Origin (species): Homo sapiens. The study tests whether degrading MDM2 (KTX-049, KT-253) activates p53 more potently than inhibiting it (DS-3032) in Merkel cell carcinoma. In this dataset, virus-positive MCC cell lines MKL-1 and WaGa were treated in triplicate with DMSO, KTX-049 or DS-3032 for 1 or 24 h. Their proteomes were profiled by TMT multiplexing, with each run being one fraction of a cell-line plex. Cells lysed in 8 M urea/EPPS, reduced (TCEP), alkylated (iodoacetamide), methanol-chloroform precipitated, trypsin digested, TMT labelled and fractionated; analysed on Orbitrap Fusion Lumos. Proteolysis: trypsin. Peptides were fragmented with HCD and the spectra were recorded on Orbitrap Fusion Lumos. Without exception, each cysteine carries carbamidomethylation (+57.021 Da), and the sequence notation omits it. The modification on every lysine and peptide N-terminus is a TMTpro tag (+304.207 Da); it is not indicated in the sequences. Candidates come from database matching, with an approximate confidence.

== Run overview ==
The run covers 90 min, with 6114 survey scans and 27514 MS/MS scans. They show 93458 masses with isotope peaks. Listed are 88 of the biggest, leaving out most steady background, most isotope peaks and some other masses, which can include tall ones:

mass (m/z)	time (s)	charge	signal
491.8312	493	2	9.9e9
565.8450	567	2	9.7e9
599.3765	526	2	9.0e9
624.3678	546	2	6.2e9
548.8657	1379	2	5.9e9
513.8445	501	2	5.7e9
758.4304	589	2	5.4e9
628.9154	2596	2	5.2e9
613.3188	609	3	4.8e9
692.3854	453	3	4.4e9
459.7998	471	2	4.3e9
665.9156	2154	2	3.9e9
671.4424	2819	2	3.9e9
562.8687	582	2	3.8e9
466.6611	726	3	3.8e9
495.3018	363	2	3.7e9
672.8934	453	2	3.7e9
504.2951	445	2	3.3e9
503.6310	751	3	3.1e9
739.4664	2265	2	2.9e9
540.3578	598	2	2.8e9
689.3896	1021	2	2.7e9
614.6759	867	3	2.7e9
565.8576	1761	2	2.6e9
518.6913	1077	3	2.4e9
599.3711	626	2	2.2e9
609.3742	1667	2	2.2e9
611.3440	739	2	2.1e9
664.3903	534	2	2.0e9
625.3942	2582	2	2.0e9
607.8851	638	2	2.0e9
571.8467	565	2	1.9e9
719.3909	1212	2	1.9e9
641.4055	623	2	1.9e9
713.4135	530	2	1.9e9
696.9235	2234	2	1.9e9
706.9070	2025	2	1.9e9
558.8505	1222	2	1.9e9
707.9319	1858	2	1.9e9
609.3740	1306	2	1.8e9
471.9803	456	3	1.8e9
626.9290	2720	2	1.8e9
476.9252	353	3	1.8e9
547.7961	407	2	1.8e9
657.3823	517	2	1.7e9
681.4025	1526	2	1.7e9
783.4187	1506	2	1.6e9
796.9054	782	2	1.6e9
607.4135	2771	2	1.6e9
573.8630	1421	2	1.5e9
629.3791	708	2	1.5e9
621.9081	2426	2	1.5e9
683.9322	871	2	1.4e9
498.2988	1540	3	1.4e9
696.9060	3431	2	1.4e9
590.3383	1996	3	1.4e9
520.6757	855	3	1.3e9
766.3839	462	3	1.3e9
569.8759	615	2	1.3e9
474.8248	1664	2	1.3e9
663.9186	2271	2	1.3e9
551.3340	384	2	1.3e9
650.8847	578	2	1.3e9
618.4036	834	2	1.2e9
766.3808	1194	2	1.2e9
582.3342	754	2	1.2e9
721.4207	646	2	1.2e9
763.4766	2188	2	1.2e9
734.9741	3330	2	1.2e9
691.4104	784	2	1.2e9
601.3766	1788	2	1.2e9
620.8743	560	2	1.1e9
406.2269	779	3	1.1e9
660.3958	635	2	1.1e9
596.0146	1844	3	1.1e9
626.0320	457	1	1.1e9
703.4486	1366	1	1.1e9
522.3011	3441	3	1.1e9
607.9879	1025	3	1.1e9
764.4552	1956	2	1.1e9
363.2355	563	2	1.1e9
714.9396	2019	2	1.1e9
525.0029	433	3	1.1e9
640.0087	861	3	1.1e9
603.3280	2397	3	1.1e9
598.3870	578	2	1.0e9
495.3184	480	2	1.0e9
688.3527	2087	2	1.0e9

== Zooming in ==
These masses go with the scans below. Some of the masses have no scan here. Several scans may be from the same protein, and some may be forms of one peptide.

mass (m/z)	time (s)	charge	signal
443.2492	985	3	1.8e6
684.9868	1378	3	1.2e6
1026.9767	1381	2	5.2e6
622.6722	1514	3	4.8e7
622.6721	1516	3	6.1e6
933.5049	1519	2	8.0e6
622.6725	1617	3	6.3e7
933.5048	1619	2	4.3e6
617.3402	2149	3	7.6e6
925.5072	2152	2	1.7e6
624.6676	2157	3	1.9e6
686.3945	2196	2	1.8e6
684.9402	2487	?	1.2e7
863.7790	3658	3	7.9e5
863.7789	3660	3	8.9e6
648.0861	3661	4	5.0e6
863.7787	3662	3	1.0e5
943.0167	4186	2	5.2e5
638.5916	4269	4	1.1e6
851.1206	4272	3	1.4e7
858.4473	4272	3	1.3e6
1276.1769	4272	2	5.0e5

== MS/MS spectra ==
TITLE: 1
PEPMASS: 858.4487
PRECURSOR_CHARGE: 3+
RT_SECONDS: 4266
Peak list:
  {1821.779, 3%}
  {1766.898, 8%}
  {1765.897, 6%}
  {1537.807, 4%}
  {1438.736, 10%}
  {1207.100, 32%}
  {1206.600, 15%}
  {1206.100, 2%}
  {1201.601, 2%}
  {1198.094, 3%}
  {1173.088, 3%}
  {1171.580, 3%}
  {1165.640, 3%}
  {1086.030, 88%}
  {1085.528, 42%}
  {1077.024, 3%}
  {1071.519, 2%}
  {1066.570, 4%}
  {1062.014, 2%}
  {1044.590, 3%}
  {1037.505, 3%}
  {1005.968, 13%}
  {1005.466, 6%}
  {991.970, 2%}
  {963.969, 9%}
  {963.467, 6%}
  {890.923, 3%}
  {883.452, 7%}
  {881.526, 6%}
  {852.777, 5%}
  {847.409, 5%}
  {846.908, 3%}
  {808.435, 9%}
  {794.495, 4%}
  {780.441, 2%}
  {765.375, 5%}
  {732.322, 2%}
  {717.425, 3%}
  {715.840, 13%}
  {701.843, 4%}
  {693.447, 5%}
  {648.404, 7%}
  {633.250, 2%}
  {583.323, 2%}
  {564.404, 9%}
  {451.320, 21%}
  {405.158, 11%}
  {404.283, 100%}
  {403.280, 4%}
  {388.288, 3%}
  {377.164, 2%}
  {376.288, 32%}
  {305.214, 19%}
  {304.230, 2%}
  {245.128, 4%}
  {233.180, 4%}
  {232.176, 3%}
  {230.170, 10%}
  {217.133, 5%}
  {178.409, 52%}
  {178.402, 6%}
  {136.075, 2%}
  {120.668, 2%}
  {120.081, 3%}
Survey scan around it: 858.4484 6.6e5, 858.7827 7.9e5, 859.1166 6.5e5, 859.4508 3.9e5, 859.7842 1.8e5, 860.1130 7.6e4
Fragment annotation: nothing assigned
First choice: no reliable match

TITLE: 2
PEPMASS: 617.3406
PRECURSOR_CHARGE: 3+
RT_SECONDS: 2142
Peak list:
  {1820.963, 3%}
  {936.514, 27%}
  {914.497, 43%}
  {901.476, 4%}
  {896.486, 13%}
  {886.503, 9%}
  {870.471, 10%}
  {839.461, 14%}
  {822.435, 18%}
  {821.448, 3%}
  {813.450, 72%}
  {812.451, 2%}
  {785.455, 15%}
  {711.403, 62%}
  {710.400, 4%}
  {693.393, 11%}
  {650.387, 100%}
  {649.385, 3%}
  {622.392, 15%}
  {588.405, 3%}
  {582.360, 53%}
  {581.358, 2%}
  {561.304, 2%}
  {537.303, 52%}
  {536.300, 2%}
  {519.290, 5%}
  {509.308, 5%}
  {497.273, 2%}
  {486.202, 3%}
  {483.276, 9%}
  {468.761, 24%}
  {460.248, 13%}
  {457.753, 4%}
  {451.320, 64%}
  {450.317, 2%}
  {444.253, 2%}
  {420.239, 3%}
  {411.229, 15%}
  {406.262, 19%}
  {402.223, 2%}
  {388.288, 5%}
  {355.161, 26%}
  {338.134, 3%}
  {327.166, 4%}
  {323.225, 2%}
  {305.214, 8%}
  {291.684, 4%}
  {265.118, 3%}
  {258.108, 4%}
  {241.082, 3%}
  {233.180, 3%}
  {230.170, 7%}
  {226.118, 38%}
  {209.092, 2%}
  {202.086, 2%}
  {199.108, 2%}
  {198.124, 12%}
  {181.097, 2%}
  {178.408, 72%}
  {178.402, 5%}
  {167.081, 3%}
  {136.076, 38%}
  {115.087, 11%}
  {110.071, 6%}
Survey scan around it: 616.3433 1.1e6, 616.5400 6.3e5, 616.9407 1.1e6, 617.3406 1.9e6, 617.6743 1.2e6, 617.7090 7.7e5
Fragment annotation: y1 +K at 451.320 | y2 +M at 582.360 | y2^2+ at 291.684 | y3 +E at 711.403 | y4 +Q at 839.461 | y4^2+ at 420.239 | y5 +P at 936.514 | y5^2+ at 468.761 | y6^2+ +T at 519.290 | b1 +T at 406.262 | b2 +M at 537.303 | b3 +L at 650.387 | b4 +Y at 813.450 | b5 +T at 914.497 | y3-H2O at 693.393 | y4-H2O at 821.448 | y4-NH3 at 822.435 | y4-H2O^2+ at 411.229 | y5-NH3^2+ at 460.248 | b5-H2O at 896.486 | a2 at 509.308 | a3 at 622.392 | a4 at 785.455 | a5 at 886.503 | int. TP-H2O at 181.097 | int. PQ-CO at 198.124 | int. TP at 199.108 | int. PQ at 226.118 | int. QE at 258.108 | int. YT at 265.118 | int. TPQ at 327.166 | int. PQE at 355.161 | int. PQEM at 486.202 | Imm-Y at 136.076 | cleaved tag at 305.214
First choice: TMLYTPQEMK
Est. probability: 99%

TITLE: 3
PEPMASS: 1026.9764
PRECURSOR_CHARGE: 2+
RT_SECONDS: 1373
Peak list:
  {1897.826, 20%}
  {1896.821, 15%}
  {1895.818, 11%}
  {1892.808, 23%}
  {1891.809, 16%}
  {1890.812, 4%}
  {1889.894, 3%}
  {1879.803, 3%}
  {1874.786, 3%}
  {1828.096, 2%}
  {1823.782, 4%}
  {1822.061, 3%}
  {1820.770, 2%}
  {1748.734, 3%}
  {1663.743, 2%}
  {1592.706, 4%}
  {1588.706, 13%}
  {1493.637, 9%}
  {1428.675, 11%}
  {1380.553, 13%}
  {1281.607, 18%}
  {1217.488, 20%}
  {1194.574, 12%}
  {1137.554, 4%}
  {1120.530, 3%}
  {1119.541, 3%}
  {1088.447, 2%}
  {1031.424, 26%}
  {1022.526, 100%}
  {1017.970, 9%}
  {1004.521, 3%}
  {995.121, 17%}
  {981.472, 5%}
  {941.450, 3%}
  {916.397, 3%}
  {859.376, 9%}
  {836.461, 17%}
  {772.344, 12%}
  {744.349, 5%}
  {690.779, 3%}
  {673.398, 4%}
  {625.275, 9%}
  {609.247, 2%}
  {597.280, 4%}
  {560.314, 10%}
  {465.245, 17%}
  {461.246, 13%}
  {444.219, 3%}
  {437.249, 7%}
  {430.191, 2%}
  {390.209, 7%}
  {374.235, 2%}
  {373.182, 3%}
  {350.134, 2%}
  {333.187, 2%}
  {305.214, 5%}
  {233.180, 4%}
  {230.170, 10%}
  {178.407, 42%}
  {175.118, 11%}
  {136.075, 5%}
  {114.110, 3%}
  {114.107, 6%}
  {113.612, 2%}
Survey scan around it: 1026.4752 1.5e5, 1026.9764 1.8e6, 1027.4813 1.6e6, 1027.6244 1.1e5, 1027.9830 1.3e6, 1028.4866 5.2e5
Fragment annotation: y1 +R at 175.118 | y3 +SA at 333.187 | y4 +G at 390.209 | y5 +A at 461.246 | y6 +V at 560.314 | y7 +I at 673.398 | y8 +Y at 836.461 | y10 +GE at 1022.526 | y11 +D at 1137.554 | y12 +G at 1194.574 | y13 +S at 1281.607 | y14 +F at 1428.675 | y15 +C at 1588.706 | b1 +C at 465.245 | b2 +C at 625.275 | b3 +F at 772.344 | b4 +S at 859.376 | b5 +G at 916.397 | b6 +D at 1031.424 | b7 +G at 1088.447 | b8 +E at 1217.488 | b9 +Y at 1380.553 | b10 +I at 1493.637 | b11 +V at 1592.706 | b12 +A at 1663.743 | y4-NH3 at 373.182 | y5-NH3 at 444.219 | y10-H2O at 1004.521 | y11-H2O at 1119.541 | y11-NH3 at 1120.530 | a1 at 437.249 | a2 at 597.280 | a3 at 744.349 | prec-H2O^2+ at 1017.970 | int. GEY at 350.134 | Imm-Y at 136.075 | cleaved tag at 305.214
First choice: CCFSGDGEYIVAGSAR
Est. probability: 99%

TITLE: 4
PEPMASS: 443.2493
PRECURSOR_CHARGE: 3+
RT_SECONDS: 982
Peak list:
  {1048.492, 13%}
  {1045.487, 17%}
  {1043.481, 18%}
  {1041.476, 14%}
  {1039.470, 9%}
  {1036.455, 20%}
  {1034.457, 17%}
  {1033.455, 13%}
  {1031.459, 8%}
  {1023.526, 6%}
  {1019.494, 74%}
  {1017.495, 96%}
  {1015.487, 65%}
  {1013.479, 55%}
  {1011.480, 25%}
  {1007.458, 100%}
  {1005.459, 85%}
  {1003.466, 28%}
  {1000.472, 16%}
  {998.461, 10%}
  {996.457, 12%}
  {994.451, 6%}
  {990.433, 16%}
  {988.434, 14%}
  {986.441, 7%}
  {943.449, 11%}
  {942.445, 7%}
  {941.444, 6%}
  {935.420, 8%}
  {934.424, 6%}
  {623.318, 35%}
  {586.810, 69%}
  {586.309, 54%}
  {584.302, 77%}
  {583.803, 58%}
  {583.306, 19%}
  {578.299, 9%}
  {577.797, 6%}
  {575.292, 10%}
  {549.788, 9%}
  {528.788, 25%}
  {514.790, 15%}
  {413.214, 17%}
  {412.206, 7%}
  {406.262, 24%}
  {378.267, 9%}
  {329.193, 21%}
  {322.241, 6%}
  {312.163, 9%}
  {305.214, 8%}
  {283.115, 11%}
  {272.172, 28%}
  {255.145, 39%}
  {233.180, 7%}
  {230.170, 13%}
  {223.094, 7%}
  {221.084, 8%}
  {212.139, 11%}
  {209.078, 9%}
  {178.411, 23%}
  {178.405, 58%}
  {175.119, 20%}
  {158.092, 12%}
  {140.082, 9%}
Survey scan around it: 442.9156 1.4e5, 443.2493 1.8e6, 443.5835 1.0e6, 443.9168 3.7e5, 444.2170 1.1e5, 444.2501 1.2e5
Fragment annotation: nothing assigned
First choice: no peptide assigned

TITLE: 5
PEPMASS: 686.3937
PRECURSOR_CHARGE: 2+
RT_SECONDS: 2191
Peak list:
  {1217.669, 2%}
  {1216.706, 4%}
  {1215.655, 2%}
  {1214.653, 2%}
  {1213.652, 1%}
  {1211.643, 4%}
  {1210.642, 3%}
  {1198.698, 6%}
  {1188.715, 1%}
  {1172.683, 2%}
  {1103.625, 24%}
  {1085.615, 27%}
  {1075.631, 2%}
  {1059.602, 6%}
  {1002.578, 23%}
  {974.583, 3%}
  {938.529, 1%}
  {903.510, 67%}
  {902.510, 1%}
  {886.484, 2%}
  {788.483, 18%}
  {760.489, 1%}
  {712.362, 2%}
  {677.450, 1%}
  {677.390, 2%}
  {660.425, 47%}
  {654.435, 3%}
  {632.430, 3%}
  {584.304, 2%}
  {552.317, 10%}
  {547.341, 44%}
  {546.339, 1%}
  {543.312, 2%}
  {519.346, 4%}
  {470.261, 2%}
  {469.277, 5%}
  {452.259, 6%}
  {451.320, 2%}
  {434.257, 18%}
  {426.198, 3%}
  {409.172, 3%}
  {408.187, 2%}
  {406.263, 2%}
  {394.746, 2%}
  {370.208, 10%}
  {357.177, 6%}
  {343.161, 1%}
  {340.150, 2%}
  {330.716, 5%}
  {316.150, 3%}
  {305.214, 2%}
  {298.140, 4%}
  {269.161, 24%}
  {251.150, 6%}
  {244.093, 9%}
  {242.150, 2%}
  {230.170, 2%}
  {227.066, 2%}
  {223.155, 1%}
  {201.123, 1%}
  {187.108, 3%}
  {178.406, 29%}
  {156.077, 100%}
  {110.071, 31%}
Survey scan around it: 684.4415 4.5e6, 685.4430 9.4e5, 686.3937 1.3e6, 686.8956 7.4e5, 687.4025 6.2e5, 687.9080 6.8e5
Fragment annotation: y1 +H at 156.077 | y2 +L at 269.161 | y3 +T at 370.208 | y4 +V at 469.277 | y5 +D at 584.304 | y6 +Q at 712.362 | y8 +II at 938.529 | b1 +E at 434.257 | b2 +I at 547.341 | b3 +I at 660.425 | b4 +Q at 788.483 | b5 +D at 903.510 | b6 +V at 1002.578 | b7 +T at 1103.625 | b8 +L at 1216.706 | y2-H2O at 251.150 | b5-NH3 at 886.484 | b7-H2O at 1085.615 | b8-H2O at 1198.698 | a1 at 406.263 | a2 at 519.346 | a3 at 632.430 | a4 at 760.489 | a6 at 974.583 | a7 at 1075.631 | a8 at 1188.715 | prec-H2O^2+ at 677.390 | int. VT at 201.123 | int. IQ at 242.150 | int. QD at 244.093 | int. DVT-H2O at 298.140 | int. DVT at 316.150 | int. QDV at 343.161 | int. IQD at 357.177 | int. IIQD at 470.261 | Imm-H at 110.071 | cleaved tag at 305.214
First choice: EIIQDVTLH
Est. probability: 99%

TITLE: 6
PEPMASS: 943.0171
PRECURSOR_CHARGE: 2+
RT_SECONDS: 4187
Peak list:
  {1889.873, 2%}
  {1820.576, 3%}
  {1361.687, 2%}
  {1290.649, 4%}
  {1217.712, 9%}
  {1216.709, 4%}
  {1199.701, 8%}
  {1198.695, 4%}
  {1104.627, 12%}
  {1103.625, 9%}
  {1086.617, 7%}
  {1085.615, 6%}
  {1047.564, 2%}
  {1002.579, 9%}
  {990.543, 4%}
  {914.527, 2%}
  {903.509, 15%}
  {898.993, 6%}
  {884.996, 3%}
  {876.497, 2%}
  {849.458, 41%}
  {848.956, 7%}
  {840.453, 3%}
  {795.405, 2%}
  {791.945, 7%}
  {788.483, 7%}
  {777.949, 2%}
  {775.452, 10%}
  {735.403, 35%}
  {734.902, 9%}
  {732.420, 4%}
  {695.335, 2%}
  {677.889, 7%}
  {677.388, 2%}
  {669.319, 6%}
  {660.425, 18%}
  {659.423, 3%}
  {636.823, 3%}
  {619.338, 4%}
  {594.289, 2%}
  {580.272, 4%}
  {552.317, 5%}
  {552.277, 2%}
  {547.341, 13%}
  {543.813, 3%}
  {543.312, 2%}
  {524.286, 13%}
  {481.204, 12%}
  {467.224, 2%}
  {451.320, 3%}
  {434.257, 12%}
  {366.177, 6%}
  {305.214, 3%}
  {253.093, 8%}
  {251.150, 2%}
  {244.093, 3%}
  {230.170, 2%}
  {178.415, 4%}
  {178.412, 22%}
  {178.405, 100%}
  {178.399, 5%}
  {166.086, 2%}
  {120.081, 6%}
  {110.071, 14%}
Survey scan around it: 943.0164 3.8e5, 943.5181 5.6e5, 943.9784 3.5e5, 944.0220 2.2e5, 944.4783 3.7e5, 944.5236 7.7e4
Compared with scan 5, this peptide measures about 513.25 Da heavier. Recurring here: scan 5's b1, b2, b3, b4, b5, b6, b7 and b8. Shifted by that mass: scan 5's y1 to 669.319 (y6 here).
Fragment annotation: y6 at 669.319 | b1 +E at 434.257 | b2 +I at 547.341 | b3 +I at 660.425 | b4 +Q at 788.483 | b5 +D at 903.509 | b6 +V at 1002.579 | b7 +T at 1103.625 | b8 +L at 1216.709 | b9^2+ +H at 677.388 | b10^2+ +D at 734.902 | b12^2+ +LD at 848.956 | b7-H2O at 1085.615 | b8-H2O at 1198.695 | int. LHD at 366.177 | int. TLHD at 467.224 | int. HDLD at 481.204 | Imm-H at 110.071 | cleaved tag at 305.214 | b7-H2O isotope at 1086.617 | b7 isotope at 1104.627
First choice: EIIQDVTLHDLDVA
Est. probability: 99%

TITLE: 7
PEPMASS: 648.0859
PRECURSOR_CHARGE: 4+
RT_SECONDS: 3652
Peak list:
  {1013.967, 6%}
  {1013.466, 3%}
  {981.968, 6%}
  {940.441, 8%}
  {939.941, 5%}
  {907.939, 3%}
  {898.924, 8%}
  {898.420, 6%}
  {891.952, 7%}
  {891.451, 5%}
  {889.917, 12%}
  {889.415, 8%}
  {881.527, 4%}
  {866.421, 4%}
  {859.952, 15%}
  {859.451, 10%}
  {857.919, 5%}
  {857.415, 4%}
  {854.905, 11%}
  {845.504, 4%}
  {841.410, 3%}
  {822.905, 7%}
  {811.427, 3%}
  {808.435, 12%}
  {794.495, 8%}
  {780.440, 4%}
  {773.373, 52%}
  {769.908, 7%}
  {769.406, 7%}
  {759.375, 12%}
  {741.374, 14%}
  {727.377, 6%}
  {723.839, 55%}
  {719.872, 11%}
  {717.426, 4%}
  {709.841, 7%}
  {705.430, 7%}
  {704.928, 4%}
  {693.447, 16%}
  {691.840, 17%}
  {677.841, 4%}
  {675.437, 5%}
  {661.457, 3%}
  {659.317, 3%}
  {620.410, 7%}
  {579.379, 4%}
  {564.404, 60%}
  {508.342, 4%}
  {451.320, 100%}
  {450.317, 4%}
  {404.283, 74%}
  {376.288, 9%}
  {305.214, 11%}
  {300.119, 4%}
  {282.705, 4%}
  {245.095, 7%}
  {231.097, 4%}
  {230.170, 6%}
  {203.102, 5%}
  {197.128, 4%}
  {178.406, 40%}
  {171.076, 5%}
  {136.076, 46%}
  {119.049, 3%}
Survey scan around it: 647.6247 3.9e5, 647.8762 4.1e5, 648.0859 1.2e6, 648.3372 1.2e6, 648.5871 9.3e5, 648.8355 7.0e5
Fragment annotation: y1 +K at 451.320 | y2 +I at 564.404 | y2^2+ at 282.705 | y3 +E at 693.447 | y4 +T at 794.495 | y5 +S at 881.527 | y10^2+ at 719.872 | y11^2+ +V at 769.406 | y13^2+ +PM[Oxidation] at 891.451 | b1 +V at 404.283 | b4 +PFC at 808.435 | y3-H2O at 675.437 | y13-CH4SO^2+ at 859.451 | a1 at 376.288 | a3 at 620.410 | a4 at 780.440 | int. TE-CO at 203.102 | int. TE at 231.097 | int. PM[Oxidation] at 245.095 | Imm-Y at 136.076 | cleaved tag at 305.214 | y11^2+ isotope at 769.908 | y13-CH4SO^2+ isotope at 859.952 | y13^2+ isotope at 891.952
First choice: VPFCPM[Oxidation]VGSEVYSTEIK + a sodium ion in place of a proton (+21.982 Da) (site open)
Est. probability: 90%

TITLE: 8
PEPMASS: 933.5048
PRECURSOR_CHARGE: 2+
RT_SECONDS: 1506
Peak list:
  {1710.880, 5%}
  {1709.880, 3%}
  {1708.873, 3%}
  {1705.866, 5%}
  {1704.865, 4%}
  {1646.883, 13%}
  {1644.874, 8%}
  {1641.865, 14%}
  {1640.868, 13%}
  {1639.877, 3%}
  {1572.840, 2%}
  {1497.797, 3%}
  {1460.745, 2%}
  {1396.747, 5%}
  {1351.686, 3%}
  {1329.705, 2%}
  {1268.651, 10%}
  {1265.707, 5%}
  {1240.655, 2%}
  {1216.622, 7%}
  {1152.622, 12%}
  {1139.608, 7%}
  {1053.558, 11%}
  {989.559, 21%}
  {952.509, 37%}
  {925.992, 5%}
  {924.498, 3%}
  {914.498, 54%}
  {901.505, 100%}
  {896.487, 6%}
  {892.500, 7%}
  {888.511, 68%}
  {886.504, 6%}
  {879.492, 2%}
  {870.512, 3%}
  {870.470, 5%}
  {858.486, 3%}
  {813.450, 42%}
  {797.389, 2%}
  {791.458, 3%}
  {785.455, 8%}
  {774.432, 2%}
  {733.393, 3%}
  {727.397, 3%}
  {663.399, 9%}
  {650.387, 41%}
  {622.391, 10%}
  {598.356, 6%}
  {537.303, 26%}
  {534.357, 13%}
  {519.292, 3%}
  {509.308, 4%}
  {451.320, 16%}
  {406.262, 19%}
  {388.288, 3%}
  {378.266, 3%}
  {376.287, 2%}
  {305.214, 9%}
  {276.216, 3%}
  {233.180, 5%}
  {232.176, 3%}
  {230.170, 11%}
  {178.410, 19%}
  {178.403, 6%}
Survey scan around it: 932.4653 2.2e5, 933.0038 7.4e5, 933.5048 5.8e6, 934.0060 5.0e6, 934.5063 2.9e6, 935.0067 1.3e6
Compared with scan 2, this peptide measures about 16.00 Da heavier. The peaks in common include that scan's b1, b2, b3, b4, b5 and y1. Moved by the same mass: scan 2's y2 to 598.356, y3 to 727.397, y5 to 952.509.
Fragment annotation: y1 +K at 451.320 | y2 +M[Oxidation] at 598.356 | y3 +E at 727.397 | y5 +PQ at 952.509 | y6 +T at 1053.558 | y7 +Y at 1216.622 | y8 +L at 1329.705 | y9 +M at 1460.745 | b1 +T at 406.262 | b2 +M at 537.303 | b3 +L at 650.387 | b4 +Y at 813.450 | b5 +T at 914.498 | b7 +PQ at 1139.608 | b8 +E at 1268.651 | y2-CH4SO at 534.357 | y3-CH4SO at 663.399 | y4-CH4SO at 791.458 | y5-CH4SO at 888.511 | y6-CH4SO at 989.559 | y7-CH4SO at 1152.622 | y8-CH4SO at 1265.707 | y9-CH4SO at 1396.747 | b2-H2O at 519.292 | b5-H2O at 896.487 | b9-CH4SO at 1351.686 | a1 at 378.266 | a2 at 509.308 | a3 at 622.391 | a4 at 785.455 | a5 at 886.504 | a8 at 1240.655 | prec-CH4SO^2+ at 901.505 | prec-H2O^2+ at 924.498 | cleaved tag at 305.214
First choice: TMLYTPQEM[Oxidation]K
Est. probability: 99%

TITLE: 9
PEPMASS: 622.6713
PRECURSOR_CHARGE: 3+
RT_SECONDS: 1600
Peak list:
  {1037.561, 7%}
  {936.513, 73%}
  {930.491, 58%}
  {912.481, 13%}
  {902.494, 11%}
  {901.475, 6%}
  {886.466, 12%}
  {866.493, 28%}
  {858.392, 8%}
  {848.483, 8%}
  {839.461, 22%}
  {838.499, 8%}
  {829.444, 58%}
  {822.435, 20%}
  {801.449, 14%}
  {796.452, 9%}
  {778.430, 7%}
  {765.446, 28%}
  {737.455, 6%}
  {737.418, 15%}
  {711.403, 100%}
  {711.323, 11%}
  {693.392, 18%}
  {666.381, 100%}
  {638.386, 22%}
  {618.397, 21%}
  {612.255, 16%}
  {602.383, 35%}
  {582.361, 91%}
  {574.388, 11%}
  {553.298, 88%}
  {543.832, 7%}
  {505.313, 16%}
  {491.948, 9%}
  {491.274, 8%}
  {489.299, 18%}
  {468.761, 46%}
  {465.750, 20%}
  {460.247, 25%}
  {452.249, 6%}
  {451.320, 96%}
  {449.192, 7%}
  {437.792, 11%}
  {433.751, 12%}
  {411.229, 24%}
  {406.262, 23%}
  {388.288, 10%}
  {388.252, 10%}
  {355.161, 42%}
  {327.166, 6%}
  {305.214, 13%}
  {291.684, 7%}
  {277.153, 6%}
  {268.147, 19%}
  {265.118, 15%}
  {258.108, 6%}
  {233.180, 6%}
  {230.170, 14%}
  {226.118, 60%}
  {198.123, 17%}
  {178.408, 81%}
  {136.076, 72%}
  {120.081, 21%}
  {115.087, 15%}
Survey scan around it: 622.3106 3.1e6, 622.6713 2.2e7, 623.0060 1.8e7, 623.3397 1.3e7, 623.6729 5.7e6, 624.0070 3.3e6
Compared with scan 2, the neutral mass is about 15.99 Da heavier. Recurring here: that scan's b1, y1, y2, y2^2+, y3, y4, y5 and y5^2+. Moved by the same mass: scan 2's b2 to 553.298, b3 to 666.381, b4 to 829.444, b5 to 930.491.
Fragment annotation: y1 +K at 451.320 | y2 +M at 582.361 | y2^2+ at 291.684 | y3 +E at 711.403 | y4 +Q at 839.461 | y5 +P at 936.513 | y5^2+ at 468.761 | y6 +T at 1037.561 | b1 +T at 406.262 | b2 +M[Oxidation] at 553.298 | b3 +L at 666.381 | b4 +Y at 829.444 | b5 +T at 930.491 | y3-H2O at 693.392 | y4-NH3 at 822.435 | y4-H2O^2+ at 411.229 | y5-NH3^2+ at 460.247 | b2-CH4SO at 489.299 | b3-CH4SO at 602.383 | b4-CH4SO at 765.446 | b5-CH4SO at 866.493 | b5-H2O at 912.481 | a3 at 638.386 | a4 at 801.449 | a5 at 902.494 | int. PQ-CO at 198.123 | int. PQ at 226.118 | int. QE at 258.108 | int. YT at 265.118 | int. LY at 277.153 | int. TPQ at 327.166 | int. PQE at 355.161 | Imm-Y at 136.076 | cleaved tag at 305.214
First choice: TM[Oxidation]LYTPQEMK
Est. probability: 99%

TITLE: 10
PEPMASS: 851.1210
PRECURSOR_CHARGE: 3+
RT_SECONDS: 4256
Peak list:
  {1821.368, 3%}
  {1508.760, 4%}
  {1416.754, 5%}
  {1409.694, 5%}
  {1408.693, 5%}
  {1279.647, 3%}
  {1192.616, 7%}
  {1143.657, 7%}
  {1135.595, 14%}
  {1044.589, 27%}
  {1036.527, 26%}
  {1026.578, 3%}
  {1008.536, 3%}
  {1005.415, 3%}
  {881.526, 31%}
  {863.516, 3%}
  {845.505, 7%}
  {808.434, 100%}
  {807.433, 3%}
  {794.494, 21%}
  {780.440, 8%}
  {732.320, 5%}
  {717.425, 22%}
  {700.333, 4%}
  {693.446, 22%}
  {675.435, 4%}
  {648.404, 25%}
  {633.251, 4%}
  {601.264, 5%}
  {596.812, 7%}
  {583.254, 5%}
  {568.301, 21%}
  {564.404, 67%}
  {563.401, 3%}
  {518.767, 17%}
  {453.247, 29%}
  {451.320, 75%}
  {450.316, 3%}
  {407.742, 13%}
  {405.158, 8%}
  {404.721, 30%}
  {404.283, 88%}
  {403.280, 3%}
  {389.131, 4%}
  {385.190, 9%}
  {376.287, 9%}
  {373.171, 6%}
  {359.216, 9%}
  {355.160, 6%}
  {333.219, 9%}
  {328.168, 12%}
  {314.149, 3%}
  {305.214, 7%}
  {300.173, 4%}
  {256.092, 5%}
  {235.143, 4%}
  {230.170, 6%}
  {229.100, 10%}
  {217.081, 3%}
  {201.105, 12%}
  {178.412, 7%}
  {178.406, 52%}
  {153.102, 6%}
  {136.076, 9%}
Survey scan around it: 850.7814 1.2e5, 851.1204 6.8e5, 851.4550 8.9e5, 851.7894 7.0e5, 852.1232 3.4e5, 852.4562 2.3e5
Compared with scan 7, the neutral mass is about 37.97 Da lighter. Shared peaks include that scan's b1, b4, y1, y2, y3, y4 and y5.
Fragment annotation: y1 +K at 451.320 | y2 +I at 564.404 | y3 +E at 693.446 | y4 +T at 794.494 | y5 +S at 881.526 | y6 +Y at 1044.589 | y7 +V at 1143.657 | y10 +GSE at 1416.754 | b1 +V at 404.283 | b3 +PF at 648.404 | b4 +C at 808.434 | b6 +PM at 1036.527 | b7 +V at 1135.595 | b8 +G at 1192.616 | b9 +S at 1279.647 | b10 +E at 1408.693 | y3-H2O at 675.435 | y5-H2O at 863.516 | y6-H2O at 1026.578 | a1 at 376.287 | a4 at 780.440 | a6 at 1008.536 | int. PM-CO at 201.105 | int. SE at 217.081 | int. PM at 229.100 | int. PMV at 328.168 | int. VGSE at 373.171 | int. PMVG at 385.190 | int. CPM at 389.131 | int. PFC at 405.158 | int. PMVGSE at 601.264 | int. PFCPM at 633.251 | int. PFCPMV at 732.320 | Imm-Y at 136.076 | cleaved tag at 305.214 | b10 isotope at 1409.694
First choice: VPFCPMVGSEVYSTEIK
Est. probability: 99%

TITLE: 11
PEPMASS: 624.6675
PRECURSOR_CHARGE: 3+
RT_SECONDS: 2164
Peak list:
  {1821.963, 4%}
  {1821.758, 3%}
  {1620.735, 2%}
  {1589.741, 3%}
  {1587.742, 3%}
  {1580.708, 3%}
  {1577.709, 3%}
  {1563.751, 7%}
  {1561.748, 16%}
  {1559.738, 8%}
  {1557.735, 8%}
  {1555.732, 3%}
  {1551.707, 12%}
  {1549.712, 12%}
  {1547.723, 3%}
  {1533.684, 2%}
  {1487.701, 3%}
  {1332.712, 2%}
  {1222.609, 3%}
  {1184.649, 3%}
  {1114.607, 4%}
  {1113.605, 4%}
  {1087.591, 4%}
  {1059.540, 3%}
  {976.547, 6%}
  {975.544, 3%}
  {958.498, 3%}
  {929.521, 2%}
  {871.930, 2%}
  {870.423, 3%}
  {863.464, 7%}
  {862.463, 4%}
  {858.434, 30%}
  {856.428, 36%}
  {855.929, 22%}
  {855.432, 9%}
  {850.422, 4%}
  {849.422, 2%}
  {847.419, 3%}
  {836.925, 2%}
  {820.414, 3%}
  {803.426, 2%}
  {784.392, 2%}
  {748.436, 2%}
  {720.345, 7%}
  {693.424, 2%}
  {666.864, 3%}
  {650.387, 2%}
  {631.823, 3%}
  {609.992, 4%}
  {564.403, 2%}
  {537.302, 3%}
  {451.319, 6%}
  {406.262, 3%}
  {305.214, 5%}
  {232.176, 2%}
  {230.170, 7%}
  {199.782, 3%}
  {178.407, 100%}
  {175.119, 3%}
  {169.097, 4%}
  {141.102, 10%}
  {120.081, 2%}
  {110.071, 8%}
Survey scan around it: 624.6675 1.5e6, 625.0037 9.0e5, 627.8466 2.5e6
Fragment annotation: y1 +K at 451.319 | y5 at 958.498 | y6 +T at 1059.540 | y7 +Y at 1222.609 | b1 +T at 406.262 | b2 +M at 537.302 | b3 +L at 650.387 | cleaved tag at 305.214
First choice: TMLYTPQEMK + a sodium ion in place of a proton (+21.982 Da) (site open)
Est. probability: 40%

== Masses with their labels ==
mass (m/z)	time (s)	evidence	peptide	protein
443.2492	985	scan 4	unassigned	-
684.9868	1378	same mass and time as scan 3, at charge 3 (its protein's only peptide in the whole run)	CCFSGDGEYIVAGSAR	RBBP5 (rests on one peptide)
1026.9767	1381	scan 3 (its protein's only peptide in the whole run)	CCFSGDGEYIVAGSAR	RBBP5 (rests on one peptide)
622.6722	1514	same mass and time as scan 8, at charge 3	TMLYTPQEM[Oxidation]K	RUVBL1
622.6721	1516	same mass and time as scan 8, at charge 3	TMLYTPQEM[Oxidation]K	RUVBL1
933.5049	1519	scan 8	TMLYTPQEM[Oxidation]K	RUVBL1
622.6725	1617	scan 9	TM[Oxidation]LYTPQEMK	RUVBL1
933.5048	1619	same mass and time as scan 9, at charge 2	TM[Oxidation]LYTPQEMK	RUVBL1
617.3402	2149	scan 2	TMLYTPQEMK	RUVBL1
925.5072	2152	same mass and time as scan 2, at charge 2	TMLYTPQEMK	RUVBL1
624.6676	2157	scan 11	TMLYTPQEMK with a sodium ion in place of a proton (+21.982 Da); the site is not settled (only a guess)	RUVBL1, if the peptide is right
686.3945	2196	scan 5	EIIQDVTLH	RUVBL1
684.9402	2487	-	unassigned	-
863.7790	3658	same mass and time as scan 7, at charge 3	VPFCPM[Oxidation]VGSEVYSTEIK with a sodium ion in place of a proton (+21.982 Da); the site is not settled	RUVBL1
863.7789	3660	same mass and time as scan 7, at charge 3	VPFCPM[Oxidation]VGSEVYSTEIK, carrying a sodium ion in place of a proton (+21.982 Da) at an undetermined site	RUVBL1
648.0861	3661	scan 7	VPFCPM[Oxidation]VGSEVYSTEIK with a sodium ion in place of a proton (+21.982 Da); the site is not settled	RUVBL1
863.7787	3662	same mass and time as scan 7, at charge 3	VPFCPM[Oxidation]VGSEVYSTEIK plus a sodium ion in place of a proton (+21.982 Da), site not determined	RUVBL1
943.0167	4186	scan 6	EIIQDVTLHDLDVA	RUVBL1
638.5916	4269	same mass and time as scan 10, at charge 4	VPFCPMVGSEVYSTEIK	RUVBL1
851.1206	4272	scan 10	VPFCPMVGSEVYSTEIK	RUVBL1
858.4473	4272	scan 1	unassigned	-
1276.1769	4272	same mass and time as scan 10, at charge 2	VPFCPMVGSEVYSTEIK	RUVBL1

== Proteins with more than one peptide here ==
- Scans 2, 5, 6, 7, 8, 9 and 10: 4 peptides of RuvB-like 1 (RUVBL1, Q9Y265). These scans cover residues 91-107, 233-246 and 363-372 of its 456 residues. Scan 11 may belong here too.